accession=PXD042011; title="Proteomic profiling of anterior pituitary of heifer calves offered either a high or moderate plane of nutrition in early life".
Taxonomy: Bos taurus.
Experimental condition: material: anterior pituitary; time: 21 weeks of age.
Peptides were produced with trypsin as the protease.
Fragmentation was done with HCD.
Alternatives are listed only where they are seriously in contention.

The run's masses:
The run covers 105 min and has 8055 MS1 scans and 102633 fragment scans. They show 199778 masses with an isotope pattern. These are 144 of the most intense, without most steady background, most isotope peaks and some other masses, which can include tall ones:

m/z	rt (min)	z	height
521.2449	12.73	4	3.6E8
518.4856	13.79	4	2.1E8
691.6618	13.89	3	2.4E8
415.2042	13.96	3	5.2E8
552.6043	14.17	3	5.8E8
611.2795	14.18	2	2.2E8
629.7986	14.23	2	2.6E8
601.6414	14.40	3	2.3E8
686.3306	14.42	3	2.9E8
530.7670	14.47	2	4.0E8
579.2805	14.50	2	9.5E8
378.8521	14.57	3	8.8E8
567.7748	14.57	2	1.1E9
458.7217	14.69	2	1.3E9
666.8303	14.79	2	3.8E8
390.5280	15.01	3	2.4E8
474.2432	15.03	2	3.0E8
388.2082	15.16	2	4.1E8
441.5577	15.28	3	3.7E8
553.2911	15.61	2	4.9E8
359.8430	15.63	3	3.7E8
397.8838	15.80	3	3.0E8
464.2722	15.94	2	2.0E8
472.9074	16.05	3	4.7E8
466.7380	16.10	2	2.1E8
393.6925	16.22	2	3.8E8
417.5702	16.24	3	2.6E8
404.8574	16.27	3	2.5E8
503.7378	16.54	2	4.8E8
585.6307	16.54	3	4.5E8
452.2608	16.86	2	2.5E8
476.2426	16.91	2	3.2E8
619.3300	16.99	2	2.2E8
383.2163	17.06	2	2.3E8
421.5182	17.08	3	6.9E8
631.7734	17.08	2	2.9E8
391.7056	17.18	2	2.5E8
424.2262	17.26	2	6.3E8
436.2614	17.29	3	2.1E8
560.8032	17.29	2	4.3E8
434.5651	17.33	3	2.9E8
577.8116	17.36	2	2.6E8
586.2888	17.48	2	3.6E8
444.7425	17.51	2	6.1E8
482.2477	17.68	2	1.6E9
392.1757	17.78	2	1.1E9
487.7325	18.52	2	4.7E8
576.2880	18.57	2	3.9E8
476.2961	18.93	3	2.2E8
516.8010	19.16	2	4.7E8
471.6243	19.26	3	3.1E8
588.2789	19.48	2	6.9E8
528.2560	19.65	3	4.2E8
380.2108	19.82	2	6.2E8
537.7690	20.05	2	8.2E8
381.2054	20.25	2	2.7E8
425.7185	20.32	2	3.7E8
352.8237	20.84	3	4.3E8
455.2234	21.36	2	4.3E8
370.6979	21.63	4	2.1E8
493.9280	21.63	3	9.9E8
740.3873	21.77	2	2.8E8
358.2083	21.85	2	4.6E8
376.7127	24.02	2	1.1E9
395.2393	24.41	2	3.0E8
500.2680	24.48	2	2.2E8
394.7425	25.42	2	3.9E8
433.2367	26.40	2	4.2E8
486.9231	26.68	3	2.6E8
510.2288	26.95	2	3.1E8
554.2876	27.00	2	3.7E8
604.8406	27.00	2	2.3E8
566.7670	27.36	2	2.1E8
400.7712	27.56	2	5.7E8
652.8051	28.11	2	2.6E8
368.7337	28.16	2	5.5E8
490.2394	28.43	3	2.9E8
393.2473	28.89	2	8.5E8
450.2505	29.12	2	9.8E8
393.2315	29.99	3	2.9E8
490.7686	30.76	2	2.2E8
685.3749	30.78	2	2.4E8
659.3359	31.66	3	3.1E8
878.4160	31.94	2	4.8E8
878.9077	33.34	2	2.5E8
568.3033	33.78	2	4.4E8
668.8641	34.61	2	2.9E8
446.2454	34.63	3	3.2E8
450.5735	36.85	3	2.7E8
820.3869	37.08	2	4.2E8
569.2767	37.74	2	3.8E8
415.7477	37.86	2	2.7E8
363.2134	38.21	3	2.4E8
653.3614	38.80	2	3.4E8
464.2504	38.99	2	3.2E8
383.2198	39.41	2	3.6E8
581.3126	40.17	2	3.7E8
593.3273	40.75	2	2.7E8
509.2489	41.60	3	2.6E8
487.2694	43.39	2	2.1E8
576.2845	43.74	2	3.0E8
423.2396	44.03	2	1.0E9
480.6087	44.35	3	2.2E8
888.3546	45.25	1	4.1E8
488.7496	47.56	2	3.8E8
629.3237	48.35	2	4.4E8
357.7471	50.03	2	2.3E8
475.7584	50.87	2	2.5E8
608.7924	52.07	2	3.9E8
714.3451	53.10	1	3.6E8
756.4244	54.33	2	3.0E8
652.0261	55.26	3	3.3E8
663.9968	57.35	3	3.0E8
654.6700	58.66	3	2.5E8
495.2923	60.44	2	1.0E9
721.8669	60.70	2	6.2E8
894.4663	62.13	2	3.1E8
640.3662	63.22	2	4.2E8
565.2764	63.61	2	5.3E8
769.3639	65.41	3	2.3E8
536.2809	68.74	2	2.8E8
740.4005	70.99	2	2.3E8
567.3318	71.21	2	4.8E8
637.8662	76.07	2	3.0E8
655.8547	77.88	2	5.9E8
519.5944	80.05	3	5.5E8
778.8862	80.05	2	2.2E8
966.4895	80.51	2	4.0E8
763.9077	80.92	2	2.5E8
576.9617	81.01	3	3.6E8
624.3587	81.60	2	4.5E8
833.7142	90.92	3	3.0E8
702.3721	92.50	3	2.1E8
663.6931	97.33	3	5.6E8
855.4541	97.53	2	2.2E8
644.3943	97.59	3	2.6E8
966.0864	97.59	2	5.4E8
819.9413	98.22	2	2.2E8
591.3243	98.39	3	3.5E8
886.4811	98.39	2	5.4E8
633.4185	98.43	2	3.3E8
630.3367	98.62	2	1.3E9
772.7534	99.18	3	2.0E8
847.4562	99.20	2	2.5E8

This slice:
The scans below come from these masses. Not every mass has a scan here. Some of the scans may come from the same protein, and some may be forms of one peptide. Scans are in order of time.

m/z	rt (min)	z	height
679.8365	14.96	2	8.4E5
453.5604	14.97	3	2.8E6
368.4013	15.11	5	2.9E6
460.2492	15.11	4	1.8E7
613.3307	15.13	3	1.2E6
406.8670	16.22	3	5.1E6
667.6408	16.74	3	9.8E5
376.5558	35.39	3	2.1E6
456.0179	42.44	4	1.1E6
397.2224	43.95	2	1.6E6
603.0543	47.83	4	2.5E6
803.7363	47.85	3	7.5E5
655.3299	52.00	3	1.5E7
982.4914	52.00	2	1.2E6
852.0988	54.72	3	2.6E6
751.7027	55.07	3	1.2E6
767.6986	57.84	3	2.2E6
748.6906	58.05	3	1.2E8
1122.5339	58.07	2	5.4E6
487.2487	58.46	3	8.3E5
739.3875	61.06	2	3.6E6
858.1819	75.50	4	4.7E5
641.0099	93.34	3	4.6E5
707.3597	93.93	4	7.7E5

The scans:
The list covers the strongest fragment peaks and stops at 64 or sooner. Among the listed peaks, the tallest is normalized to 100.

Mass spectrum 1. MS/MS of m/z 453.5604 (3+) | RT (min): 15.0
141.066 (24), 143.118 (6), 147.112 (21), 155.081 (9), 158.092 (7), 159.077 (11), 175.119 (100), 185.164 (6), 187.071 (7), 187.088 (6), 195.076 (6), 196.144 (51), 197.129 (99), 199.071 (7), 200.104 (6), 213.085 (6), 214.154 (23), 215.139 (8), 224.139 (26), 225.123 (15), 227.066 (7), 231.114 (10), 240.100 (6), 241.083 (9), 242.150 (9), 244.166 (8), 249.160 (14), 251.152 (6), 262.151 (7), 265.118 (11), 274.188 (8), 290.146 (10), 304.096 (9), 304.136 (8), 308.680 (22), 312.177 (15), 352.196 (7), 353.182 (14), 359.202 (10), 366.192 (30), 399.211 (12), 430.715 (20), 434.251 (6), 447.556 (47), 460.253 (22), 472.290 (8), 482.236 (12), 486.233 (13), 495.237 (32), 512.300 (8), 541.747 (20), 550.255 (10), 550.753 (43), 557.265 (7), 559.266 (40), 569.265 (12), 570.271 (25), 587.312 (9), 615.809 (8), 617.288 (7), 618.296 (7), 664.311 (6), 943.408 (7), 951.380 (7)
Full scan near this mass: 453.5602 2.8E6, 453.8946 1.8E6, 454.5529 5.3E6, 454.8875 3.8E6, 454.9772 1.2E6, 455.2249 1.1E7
Best match: QLQEEDRGIDR, probability 0.99
Protein: Calcium uniporter protein (MCU, A0AAA9SGL4)
Peak identities:
175.119,y1
290.146,y2
460.253,y4
308.680,y5²⁺
366.192,y6²⁺
430.715,y7²⁺
495.237,y8²⁺
559.266,y9²⁺
615.809,y10²⁺
242.150,b2
158.092,y1-NH3
486.233,y8-H2O²⁺
550.255,y9-H2O²⁺
550.753,y9-NH3²⁺
224.139,b2-H2O
225.123,b2-NH3
352.196,b3-H2O
353.182,b3-NH3
214.154,a2
447.556,p-H2O³⁺

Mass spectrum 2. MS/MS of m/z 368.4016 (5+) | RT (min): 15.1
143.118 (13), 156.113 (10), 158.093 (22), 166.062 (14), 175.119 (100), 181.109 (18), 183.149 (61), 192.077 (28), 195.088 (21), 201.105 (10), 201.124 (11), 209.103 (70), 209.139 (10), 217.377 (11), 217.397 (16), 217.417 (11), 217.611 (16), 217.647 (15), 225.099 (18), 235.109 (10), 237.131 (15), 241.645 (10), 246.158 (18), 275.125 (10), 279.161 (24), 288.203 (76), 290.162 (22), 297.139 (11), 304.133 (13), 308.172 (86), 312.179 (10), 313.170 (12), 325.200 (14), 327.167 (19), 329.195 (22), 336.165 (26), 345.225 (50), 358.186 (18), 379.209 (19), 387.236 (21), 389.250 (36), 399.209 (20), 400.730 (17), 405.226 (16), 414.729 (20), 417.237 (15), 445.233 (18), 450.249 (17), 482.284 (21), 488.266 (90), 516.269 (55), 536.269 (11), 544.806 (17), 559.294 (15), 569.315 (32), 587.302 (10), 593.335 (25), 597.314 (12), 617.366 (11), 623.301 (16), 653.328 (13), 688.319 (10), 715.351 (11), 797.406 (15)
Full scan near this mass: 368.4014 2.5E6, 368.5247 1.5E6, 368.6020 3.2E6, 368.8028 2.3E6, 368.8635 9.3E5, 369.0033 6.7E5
Best match: AHVAHHPISDREVTLR, probability 0.99
Protein: MHC class I antigen (BoLA, K7QEP5)
Peak identities:
175.119,y1
288.203,y2
389.250,y3
617.366,y5
387.236,y6²⁺
488.266,y8²⁺
544.806,y9²⁺
593.335,y10²⁺
209.103,b2
308.172,b3
379.209,b4
516.269,b5
653.328,b6
327.167,b6²⁺
158.093,y1-NH3
290.162,b3-H2O
181.109,a2
201.124,IS internal
275.125,HH internal
445.233,HVAH internal
Another precursor seems to contribute: HGIPMSHVAR, charge 3, m/z 368.86; its peaks: b2 195.088, y2 246.158, y3 345.225, b4 405.226, y4 482.284, b5 536.269, y5 569.315, b6 623.301, y7 797.406

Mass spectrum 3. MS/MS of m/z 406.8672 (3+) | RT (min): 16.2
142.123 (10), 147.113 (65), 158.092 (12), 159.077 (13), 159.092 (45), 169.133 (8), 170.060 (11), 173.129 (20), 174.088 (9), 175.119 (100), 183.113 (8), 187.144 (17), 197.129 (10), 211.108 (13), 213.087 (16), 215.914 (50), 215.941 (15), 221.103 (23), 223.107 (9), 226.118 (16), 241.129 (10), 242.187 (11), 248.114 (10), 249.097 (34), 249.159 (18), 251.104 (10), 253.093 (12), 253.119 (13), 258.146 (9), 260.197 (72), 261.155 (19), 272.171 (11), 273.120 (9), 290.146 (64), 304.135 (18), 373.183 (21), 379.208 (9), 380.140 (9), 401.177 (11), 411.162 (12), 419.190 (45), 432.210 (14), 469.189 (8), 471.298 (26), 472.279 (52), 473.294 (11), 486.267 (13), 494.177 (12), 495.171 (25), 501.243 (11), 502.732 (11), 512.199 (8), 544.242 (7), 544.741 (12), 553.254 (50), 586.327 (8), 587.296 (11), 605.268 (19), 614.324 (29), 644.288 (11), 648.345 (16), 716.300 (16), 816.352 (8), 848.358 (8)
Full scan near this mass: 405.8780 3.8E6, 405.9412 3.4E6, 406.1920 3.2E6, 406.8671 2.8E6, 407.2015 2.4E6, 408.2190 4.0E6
Best match: LTRDQWEDR, probability 0.99
Protein: Ezrin (EZR, P31976)
Peak identities:
175.119,y1
290.146,y2
419.190,y3
605.268,y4
848.358,y6
502.732,y7²⁺
553.254,y8²⁺
486.267,b4
614.324,b5
158.092,y1-NH3
273.120,y2-NH3
401.177,y3-H2O
716.300,y5-NH3
544.741,y8-NH3²⁺
197.129,b2-H2O
187.144,a2
586.327,a5
373.183,TRD internal
501.243,TRDQ internal
159.092,imm W

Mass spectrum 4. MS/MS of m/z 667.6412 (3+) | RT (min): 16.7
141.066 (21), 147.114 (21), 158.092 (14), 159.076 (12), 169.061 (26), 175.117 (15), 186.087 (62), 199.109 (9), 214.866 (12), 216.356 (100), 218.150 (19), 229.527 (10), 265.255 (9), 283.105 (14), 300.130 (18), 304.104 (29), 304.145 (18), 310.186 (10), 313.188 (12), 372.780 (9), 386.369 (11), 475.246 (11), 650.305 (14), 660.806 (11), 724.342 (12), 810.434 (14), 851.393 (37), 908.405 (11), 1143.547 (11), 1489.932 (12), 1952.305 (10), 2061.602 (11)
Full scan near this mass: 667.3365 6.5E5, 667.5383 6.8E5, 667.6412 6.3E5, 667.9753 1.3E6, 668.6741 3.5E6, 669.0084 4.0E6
Best match: ANNPEQNRLAEC(cam)EEQAK, probability 0.90
Protein: Staphylococcal nuclease domain-containing protein 1 (SND1, Q863B3)
Peak identities:
147.114,y1
218.150,y2
475.246,y4
851.393,y14²⁺
908.405,y15²⁺
186.087,b2
300.130,b3
169.061,b2-NH3
283.105,b3-NH3
158.092,a2

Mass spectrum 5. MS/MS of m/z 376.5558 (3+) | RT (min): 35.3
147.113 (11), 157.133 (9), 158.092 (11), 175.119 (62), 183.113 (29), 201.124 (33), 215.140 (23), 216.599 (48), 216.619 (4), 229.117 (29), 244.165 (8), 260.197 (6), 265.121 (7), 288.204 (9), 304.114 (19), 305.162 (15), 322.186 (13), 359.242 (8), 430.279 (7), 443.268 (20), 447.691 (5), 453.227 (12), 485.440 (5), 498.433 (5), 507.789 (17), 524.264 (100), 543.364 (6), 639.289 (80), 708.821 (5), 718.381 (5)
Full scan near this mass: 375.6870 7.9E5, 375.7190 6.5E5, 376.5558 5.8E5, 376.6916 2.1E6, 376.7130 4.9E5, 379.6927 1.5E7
Best match: LEADRLAALR, probability 0.99
Protein: Ezrin (EZR, P31976)
Peak identities:
175.119,y1
288.204,y2
359.242,y3
430.279,y4
543.364,y5
443.268,y8²⁺
507.789,y9²⁺
158.092,y1-NH3
215.140,a2

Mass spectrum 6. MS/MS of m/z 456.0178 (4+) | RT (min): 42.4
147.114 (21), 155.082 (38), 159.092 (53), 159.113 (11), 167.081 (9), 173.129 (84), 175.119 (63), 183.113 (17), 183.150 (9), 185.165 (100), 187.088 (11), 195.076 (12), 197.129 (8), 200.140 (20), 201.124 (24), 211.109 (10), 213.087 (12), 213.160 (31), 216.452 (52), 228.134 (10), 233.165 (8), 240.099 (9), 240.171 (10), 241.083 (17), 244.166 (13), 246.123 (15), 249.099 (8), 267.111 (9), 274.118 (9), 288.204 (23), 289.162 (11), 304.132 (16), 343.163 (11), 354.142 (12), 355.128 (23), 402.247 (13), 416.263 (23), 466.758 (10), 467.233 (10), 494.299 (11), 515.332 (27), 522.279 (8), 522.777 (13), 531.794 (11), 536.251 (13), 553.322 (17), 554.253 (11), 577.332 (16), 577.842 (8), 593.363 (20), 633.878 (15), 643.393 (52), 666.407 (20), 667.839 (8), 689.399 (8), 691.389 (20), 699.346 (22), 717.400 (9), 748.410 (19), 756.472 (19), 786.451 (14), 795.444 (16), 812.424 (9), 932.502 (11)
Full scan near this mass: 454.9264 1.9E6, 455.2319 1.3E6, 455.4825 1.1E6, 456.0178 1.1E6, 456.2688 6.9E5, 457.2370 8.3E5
Best match: LVINDLTYHVRPPKR, probability 0.99
Protein: Calcium uniporter protein (MCU, A0AAA9SGL4)
Peak identities:
175.119,y1
577.332,y9²⁺
633.878,y10²⁺
691.389,y11²⁺
748.410,y12²⁺
213.160,b2
932.502,b8
185.165,a2
343.163,IND internal

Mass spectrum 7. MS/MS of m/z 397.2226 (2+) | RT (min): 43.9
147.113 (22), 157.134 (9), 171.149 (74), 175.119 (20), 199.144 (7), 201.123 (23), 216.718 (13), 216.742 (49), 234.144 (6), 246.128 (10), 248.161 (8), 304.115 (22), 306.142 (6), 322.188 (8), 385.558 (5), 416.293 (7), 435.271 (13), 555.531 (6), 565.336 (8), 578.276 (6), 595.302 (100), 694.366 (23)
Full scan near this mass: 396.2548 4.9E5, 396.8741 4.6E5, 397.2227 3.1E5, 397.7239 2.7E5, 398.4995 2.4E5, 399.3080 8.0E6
Best match: VVMAAFR, probability 0.95
Protein: Kinetochore protein Spc24 (SPC24, F1MNP7)
Peak identities:
175.119,y1
322.188,y2
595.302,y5
694.366,y6
199.144,b2
578.276,y5-NH3
171.149,a2

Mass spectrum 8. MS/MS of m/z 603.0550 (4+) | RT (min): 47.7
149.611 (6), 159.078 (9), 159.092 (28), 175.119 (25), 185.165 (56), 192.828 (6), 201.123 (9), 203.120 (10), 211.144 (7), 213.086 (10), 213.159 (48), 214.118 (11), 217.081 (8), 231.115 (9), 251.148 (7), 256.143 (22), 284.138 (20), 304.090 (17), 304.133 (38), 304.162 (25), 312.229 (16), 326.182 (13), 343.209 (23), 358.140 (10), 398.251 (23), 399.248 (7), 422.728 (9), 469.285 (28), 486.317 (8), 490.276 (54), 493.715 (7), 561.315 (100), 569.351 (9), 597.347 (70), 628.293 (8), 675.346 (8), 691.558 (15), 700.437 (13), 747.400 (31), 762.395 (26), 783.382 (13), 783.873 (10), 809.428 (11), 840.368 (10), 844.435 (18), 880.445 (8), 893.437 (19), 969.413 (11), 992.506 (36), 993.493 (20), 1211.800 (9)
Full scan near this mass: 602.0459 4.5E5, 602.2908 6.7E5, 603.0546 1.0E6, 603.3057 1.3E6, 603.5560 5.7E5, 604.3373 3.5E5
Best match: RAAVAQPDAKDTPDEPWAFPAR, probability 0.90
Protein: Staphylococcal nuclease domain-containing protein 1 (SND1, Q863B3)
Peak identities:
175.119,y1
343.209,y3
490.276,y4
561.315,y5
747.400,y6
422.728,y7²⁺
398.251,b4
469.285,b5
597.347,b6
809.428,b8
783.382,b15²⁺
326.182,y3-NH3
569.351,a6
213.086,PD internal
217.081,DT internal
256.143,PW-CO internal
284.138,PW internal
628.293,PDAKDT internal
159.092,imm W

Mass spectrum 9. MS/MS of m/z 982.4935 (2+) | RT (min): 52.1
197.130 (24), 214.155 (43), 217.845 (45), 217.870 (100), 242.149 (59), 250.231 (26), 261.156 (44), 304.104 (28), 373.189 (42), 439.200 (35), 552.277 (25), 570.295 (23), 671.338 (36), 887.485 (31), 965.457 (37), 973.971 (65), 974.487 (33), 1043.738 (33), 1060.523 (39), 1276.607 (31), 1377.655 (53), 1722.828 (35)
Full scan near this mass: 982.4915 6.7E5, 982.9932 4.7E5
Best match: QLMTLTSELSQARDENK, probability 0.90
Protein: Ezrin (EZR, P31976)
Peak identities:
261.156,y2
1276.607,y11
1377.655,y12
1722.828,y15
242.149,b2
373.189,b3
570.295,b5-NH3
671.338,b6-NH3
214.155,a2
973.971,p-NH3²⁺

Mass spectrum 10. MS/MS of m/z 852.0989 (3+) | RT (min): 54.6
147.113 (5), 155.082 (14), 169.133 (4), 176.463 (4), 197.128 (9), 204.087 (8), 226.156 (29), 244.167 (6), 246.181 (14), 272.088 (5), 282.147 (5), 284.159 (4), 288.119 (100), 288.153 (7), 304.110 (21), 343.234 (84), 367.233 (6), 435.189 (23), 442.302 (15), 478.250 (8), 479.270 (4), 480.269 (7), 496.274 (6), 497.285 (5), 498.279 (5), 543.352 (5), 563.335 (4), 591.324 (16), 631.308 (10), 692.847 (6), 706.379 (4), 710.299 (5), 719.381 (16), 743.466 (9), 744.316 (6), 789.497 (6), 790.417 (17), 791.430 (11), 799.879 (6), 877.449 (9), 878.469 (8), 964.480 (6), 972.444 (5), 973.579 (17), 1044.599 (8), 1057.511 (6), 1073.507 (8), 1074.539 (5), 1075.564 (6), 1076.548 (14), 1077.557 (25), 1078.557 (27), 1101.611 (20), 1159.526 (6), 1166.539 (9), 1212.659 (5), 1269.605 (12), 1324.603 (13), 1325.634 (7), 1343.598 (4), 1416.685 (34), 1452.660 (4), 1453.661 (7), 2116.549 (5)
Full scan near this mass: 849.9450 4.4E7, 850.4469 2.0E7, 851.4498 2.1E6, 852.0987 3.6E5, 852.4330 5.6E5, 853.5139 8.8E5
Best match: RGTYIQASSSDSAQGSDVSLTVPKV picked at isotope +1, probability 0.99
Protein: MHC class I antigen (BoLA, K7QEP5)
Peak identities:
246.181,y2
343.234,y3
442.302,y4
543.352,y5
743.466,y7
1044.599,y10
1101.611,y11
591.324,b5
719.381,b6
790.417,b7
877.449,b8
964.480,b9
1166.539,b11
1324.603,b13
1452.660,b14
1212.659,y12-NH3
1453.661,b14 13C

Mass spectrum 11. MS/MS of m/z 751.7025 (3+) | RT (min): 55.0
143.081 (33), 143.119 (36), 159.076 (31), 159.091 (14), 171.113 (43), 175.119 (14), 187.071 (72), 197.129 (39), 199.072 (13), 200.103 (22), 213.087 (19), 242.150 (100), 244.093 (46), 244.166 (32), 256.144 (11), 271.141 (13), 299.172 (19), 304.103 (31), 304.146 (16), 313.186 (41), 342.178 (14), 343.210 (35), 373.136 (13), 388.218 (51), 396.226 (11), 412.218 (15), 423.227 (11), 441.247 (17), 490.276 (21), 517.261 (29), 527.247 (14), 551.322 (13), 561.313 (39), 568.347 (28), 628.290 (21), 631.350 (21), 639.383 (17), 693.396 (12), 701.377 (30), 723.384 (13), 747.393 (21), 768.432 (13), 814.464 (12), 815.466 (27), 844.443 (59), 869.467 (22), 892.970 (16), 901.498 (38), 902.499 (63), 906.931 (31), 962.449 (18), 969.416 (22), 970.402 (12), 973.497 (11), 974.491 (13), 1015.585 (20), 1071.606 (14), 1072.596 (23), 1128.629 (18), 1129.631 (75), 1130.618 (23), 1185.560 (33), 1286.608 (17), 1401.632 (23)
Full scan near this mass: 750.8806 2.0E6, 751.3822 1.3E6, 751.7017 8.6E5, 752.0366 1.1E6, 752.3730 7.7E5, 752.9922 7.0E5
Relative to scan 8, the neutral mass is about 156.11 Da lighter. Shared peaks include that scan's y1, y3, y4, y5 and y6. Shifted by that mass: that scan's b4 to 242.150 (b3 here), b5 to 313.186 (b4 here), b6 to 441.247 (b5 here).
Best match: AAVAQPDAKDTPDEPWAFPAR, probability 0.99
Protein: Staphylococcal nuclease domain-containing protein 1 (SND1, Q863B3)
Peak identities:
175.119,y1
343.210,y3
490.276,y4
561.313,y5
747.393,y6
844.443,y7
973.497,y8
1185.560,y10
1286.608,y11
1401.632,y12
906.931,y16²⁺
143.081,b2
242.150,b3
313.186,b4
441.247,b5
962.449,y17-NH3²⁺
299.172,VAQ internal
396.226,VAQP internal
412.218,PDAK internal
527.247,PDAKD internal
628.290,PDAKDT internal
159.091,imm W
Another precursor seems to contribute: DAGEGGLSLAIEGPSK, charge 2, m/z 750.88; its peaks: b2 187.071, b3 244.093, b4 373.136, y4 388.218, y5 517.261, y7 701.377, y8 814.464, y9 901.498, y11 1071.606, y12 1128.629

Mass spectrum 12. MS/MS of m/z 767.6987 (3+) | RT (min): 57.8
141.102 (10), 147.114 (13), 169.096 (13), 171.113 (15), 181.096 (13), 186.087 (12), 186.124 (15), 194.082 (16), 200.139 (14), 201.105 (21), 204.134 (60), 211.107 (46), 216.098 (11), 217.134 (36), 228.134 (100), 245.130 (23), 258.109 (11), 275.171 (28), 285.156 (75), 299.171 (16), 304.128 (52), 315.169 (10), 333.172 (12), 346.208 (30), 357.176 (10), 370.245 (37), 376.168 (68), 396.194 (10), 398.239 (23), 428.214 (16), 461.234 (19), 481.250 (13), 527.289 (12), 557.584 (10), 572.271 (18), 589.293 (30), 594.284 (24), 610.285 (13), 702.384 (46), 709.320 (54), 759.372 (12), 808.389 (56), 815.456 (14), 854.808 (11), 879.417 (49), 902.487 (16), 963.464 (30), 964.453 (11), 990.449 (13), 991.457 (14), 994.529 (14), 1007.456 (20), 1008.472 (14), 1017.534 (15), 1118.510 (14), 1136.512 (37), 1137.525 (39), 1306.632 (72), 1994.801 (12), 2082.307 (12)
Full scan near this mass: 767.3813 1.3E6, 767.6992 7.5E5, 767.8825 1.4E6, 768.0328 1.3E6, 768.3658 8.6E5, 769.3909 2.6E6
Best match: unidentified

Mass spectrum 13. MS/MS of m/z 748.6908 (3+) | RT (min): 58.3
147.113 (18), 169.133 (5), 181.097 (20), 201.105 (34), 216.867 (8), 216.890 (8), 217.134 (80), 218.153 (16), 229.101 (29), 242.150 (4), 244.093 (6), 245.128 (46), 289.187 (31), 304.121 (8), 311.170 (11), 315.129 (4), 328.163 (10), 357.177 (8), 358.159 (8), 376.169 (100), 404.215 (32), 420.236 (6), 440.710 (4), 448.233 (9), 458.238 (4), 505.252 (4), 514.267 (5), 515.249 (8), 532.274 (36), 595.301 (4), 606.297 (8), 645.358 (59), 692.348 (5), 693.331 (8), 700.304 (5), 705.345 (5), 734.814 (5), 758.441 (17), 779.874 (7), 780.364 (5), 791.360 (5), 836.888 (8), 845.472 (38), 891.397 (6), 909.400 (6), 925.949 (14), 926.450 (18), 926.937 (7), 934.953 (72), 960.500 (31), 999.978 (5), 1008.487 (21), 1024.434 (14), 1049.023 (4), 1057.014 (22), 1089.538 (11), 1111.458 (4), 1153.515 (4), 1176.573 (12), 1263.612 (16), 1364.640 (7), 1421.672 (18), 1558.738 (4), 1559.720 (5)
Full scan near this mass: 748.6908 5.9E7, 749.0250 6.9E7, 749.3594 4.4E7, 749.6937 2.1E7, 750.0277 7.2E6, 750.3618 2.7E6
Best match: MPFPVNHGTSSEDSLLQDAAK, probability 0.99
Protein: Ubiquitin carboxyl-terminal hydrolase isozyme L1 (UCHL1, P23356)
Peak identities:
147.113,y1
218.153,y2
289.187,y3
404.215,y4
532.274,y5
645.358,y6
758.441,y7
845.472,y8
960.500,y9
1089.538,y10
1176.573,y11
1263.612,y12
1364.640,y13
1421.672,y14
1558.738,y15
779.874,y15²⁺
836.888,y16²⁺
934.953,y18²⁺
1008.487,y19²⁺
1057.014,y20²⁺
229.101,b2
376.169,b3
440.710,b8²⁺
700.304,b13²⁺
514.267,y5-H2O
515.249,y5-NH3
925.949,y18-H2O²⁺
926.450,y18-NH3²⁺
999.978,y19-NH3²⁺
358.159,b3-H2O
734.814,b14-H2O²⁺
791.360,b15-H2O²⁺
201.105,a2
217.134,PF-CO internal
242.150,LQ internal
244.093,QD internal
245.128,PF internal
311.170,PVN internal
315.129,QDA internal
357.177,LQD internal
448.233,PVNH internal
458.238,FPVN internal
505.252,PVNHG internal
606.297,PVNHGT internal
692.348,PFPVNH internal

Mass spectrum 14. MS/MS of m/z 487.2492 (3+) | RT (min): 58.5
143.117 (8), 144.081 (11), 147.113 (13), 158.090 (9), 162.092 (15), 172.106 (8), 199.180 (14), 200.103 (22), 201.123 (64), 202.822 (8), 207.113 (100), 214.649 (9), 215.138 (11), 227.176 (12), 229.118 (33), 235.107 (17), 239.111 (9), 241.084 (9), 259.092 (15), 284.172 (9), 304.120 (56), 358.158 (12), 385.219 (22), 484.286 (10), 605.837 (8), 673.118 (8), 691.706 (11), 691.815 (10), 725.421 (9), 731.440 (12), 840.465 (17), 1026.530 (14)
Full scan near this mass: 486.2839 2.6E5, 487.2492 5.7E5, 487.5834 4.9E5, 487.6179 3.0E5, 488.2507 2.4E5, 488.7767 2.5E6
Best match: SFAQWDQLVTHK, probability 0.99
Protein: DNA-binding protein REPIN1 (REPIN1, Q0VCC5)
Peak identities:
147.113,y1
284.172,y2
385.219,y3
484.286,y4
1026.530,y8
235.107,b2
207.113,a2

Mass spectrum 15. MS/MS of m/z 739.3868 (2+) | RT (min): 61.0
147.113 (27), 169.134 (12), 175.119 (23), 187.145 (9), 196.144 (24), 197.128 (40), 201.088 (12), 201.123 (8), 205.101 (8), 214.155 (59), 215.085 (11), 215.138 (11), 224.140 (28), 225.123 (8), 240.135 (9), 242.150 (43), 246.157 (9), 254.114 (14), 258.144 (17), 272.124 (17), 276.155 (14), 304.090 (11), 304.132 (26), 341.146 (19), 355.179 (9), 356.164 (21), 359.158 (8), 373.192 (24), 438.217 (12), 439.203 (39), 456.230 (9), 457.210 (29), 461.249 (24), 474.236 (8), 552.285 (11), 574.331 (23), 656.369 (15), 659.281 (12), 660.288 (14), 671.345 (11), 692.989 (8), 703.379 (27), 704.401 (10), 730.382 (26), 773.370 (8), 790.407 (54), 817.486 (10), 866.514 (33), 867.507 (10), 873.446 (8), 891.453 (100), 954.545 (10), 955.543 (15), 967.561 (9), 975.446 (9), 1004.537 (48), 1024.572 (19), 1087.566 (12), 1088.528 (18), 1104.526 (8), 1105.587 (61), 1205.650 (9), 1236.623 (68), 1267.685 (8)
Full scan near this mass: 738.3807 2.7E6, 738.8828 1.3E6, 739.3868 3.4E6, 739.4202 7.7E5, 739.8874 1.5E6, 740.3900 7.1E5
Against scan 9, the neutral mass is about 486.21 Da lighter. Shared peaks include that scan's b2 and b3. Moved by the same mass: scan 9's y11 to 790.407 (y7 here), y12 to 891.453 (y8 here), y15 to 1236.623 (y11 here).
Best match: QLMTLTSELSQAR, probability 0.99
Protein: Ezrin (EZR, P31976)
Peak identities:
175.119,y1
246.157,y2
461.249,y4
574.331,y5
703.379,y6
790.407,y7
891.453,y8
1004.537,y9
1105.587,y10
1236.623,y11
242.150,b2
373.192,b3
474.236,b4
773.370,y7-NH3
873.446,y8-H2O
1087.566,y10-H2O
224.140,b2-H2O
225.123,b2-NH3
355.179,b3-H2O
356.164,b3-NH3
456.230,b4-H2O
457.210,b4-NH3
671.345,b6-NH3
214.155,a2
730.382,p-H2O²⁺
187.145,TL-CO internal
197.128,TL-H2O internal
201.123,LS internal
215.138,TL internal

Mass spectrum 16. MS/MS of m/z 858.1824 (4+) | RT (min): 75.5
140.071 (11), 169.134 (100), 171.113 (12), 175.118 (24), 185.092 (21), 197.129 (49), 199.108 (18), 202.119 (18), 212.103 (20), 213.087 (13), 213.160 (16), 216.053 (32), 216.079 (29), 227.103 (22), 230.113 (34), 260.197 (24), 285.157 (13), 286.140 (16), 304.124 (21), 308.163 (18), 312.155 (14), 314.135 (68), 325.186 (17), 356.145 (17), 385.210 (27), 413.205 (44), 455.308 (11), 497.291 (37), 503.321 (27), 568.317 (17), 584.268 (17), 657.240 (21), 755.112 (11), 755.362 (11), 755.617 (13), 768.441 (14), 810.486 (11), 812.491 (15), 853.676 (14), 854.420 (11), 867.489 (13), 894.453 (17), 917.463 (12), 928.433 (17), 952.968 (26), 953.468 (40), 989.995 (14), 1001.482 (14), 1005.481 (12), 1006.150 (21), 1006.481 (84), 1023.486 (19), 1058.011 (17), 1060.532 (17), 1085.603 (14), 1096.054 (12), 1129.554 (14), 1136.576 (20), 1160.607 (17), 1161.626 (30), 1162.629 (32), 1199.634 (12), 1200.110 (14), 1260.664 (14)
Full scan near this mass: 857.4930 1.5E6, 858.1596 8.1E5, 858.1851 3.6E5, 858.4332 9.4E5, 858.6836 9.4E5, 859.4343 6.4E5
Best match: QTIGNSC(cam)GTIGLIHAVANNQDKLEFEDGSVLK picked at isotope +1, probability 0.40; else QTIGNSC(cam)GTIGLIHAVANN(deam)QDKLEFEDGSVLK, probability 0.05; else QTIGNSC(cam)GTIGLIHAVAN(deam)NQDKLEFEDGSVLK, probability 0.05; else other, probability 0.50
Protein: Ubiquitin carboxyl-terminal hydrolase isozyme L1 (UCHL1, P23356), if the peptide is right
Peak identities, assuming the first:
260.197,y2
503.321,y5
894.453,y8
1023.486,y9
1136.576,y10
953.468,y17²⁺
230.113,b2
1005.481,y9-H2O
1006.481,y9-NH3
1161.626,y21-H2O²⁺
212.103,b2-H2O
213.087,b2-NH3
325.186,b3-H2O
584.268,b6-NH3
952.968,b19-NH3²⁺
202.119,a2
853.676,p-NH3⁴⁺
285.157,IGN internal

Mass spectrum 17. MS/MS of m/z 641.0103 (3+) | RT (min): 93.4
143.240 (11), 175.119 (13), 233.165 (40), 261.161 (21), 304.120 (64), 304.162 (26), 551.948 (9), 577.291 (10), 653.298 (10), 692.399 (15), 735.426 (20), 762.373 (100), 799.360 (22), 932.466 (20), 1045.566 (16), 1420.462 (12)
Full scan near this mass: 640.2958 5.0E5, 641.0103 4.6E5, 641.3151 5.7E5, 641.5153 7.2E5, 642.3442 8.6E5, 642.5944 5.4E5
Best match: RYAWQGVALLPFVDER picked at isotope +1, probability 0.90
Protein: 5'-3' exoribonuclease (XRN2, F1MKX7)
Peak identities:
175.119,y1
304.162,y2
577.291,b4
762.373,b6
932.466,b8
1045.566,b9

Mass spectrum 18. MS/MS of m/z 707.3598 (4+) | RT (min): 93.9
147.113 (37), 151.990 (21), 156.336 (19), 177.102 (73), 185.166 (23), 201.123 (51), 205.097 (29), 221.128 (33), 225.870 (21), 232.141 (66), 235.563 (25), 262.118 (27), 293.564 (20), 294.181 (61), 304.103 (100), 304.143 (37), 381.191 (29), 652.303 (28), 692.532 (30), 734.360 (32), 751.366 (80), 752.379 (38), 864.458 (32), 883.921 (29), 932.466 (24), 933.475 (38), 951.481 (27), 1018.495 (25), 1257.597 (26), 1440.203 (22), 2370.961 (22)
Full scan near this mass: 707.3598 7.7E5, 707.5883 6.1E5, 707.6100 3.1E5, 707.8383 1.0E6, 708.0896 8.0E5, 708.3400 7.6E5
Best match: DLTHNAVISINFKDPQFAEDYIFK picked at isotope +1, probability 0.90
Protein: 5'-3' exoribonuclease (XRN2, F1MKX7)
Peak identities:
147.113,y1
294.181,y2
1257.597,y10
652.303,b6
751.366,b7
864.458,b8
951.481,b9
734.360,b7-NH3
933.475,b9-H2O
201.123,a2

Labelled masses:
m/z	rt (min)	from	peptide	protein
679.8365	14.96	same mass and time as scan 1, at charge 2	QLQEEDRGIDR	MCU
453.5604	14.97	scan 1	QLQEEDRGIDR	MCU
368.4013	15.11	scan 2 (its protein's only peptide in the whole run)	AHVAHHPISDREVTLR	BoLA (rests on one peptide)
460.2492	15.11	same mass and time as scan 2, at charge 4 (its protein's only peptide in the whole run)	AHVAHHPISDREVTLR	BoLA (rests on one peptide)
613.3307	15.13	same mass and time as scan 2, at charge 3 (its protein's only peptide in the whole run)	AHVAHHPISDREVTLR	BoLA (rests on one peptide)
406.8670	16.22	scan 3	LTRDQWEDR	EZR
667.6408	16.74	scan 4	ANNPEQNRLAEC(cam)EEQAK	SND1
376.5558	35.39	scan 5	LEADRLAALR	EZR
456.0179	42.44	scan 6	LVINDLTYHVRPPKR	MCU
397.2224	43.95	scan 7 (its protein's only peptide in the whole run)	VVMAAFR	SPC24 (rests on one peptide)
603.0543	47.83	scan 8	RAAVAQPDAKDTPDEPWAFPAR	SND1
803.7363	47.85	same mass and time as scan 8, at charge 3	RAAVAQPDAKDTPDEPWAFPAR	SND1
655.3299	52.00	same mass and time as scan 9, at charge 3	QLMTLTSELSQARDENK	EZR
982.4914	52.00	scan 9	QLMTLTSELSQARDENK	EZR
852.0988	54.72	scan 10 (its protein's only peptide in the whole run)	RGTYIQASSSDSAQGSDVSLTVPKV picked at isotope +1	BoLA (rests on one peptide)
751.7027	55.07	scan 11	AAVAQPDAKDTPDEPWAFPAR	SND1
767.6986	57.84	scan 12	unknown	-
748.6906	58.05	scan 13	MPFPVNHGTSSEDSLLQDAAK	UCHL1
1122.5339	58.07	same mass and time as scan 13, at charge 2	MPFPVNHGTSSEDSLLQDAAK	UCHL1
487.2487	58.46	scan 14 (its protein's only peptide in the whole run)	SFAQWDQLVTHK	REPIN1 (rests on one peptide)
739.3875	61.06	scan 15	QLMTLTSELSQAR	EZR
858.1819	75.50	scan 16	QTIGNSC(cam)GTIGLIHAVANNQDKLEFEDGSVLK picked at isotope +1 (only a guess)	UCHL1, if the peptide is right
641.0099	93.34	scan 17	RYAWQGVALLPFVDER picked at isotope +1	XRN2
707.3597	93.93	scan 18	DLTHNAVISINFKDPQFAEDYIFK picked at isotope +1	XRN2

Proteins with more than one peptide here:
- Scans 1 and 6: 2 peptides of Calcium uniporter protein (MCU, A0AAA9SGL4). These scans cover residues 114-124 and 151-165 of its 351 residues.
- Scans 2 and 10: 2 peptides of MHC class I antigen (BoLA, K7QEP5). These scans cover residues 208-223 and 336-360 of its 360 residues.
- Scans 3, 5, 9 and 15: 4 peptides of Ezrin (EZR, P31976). These scans cover residues 163-171, 389-398 and 525-541 of its 581 residues.
- Scans 4, 8 and 11: 3 peptides of Staphylococcal nuclease domain-containing protein 1 (SND1, Q863B3). These scans cover residues 62-83 and 141-157 of its 910 residues.
- Scans 17 and 18: 2 peptides of 5'-3' exoribonuclease (XRN2, F1MKX7). These scans cover residues 641-656 and 744-767 of its 951 residues.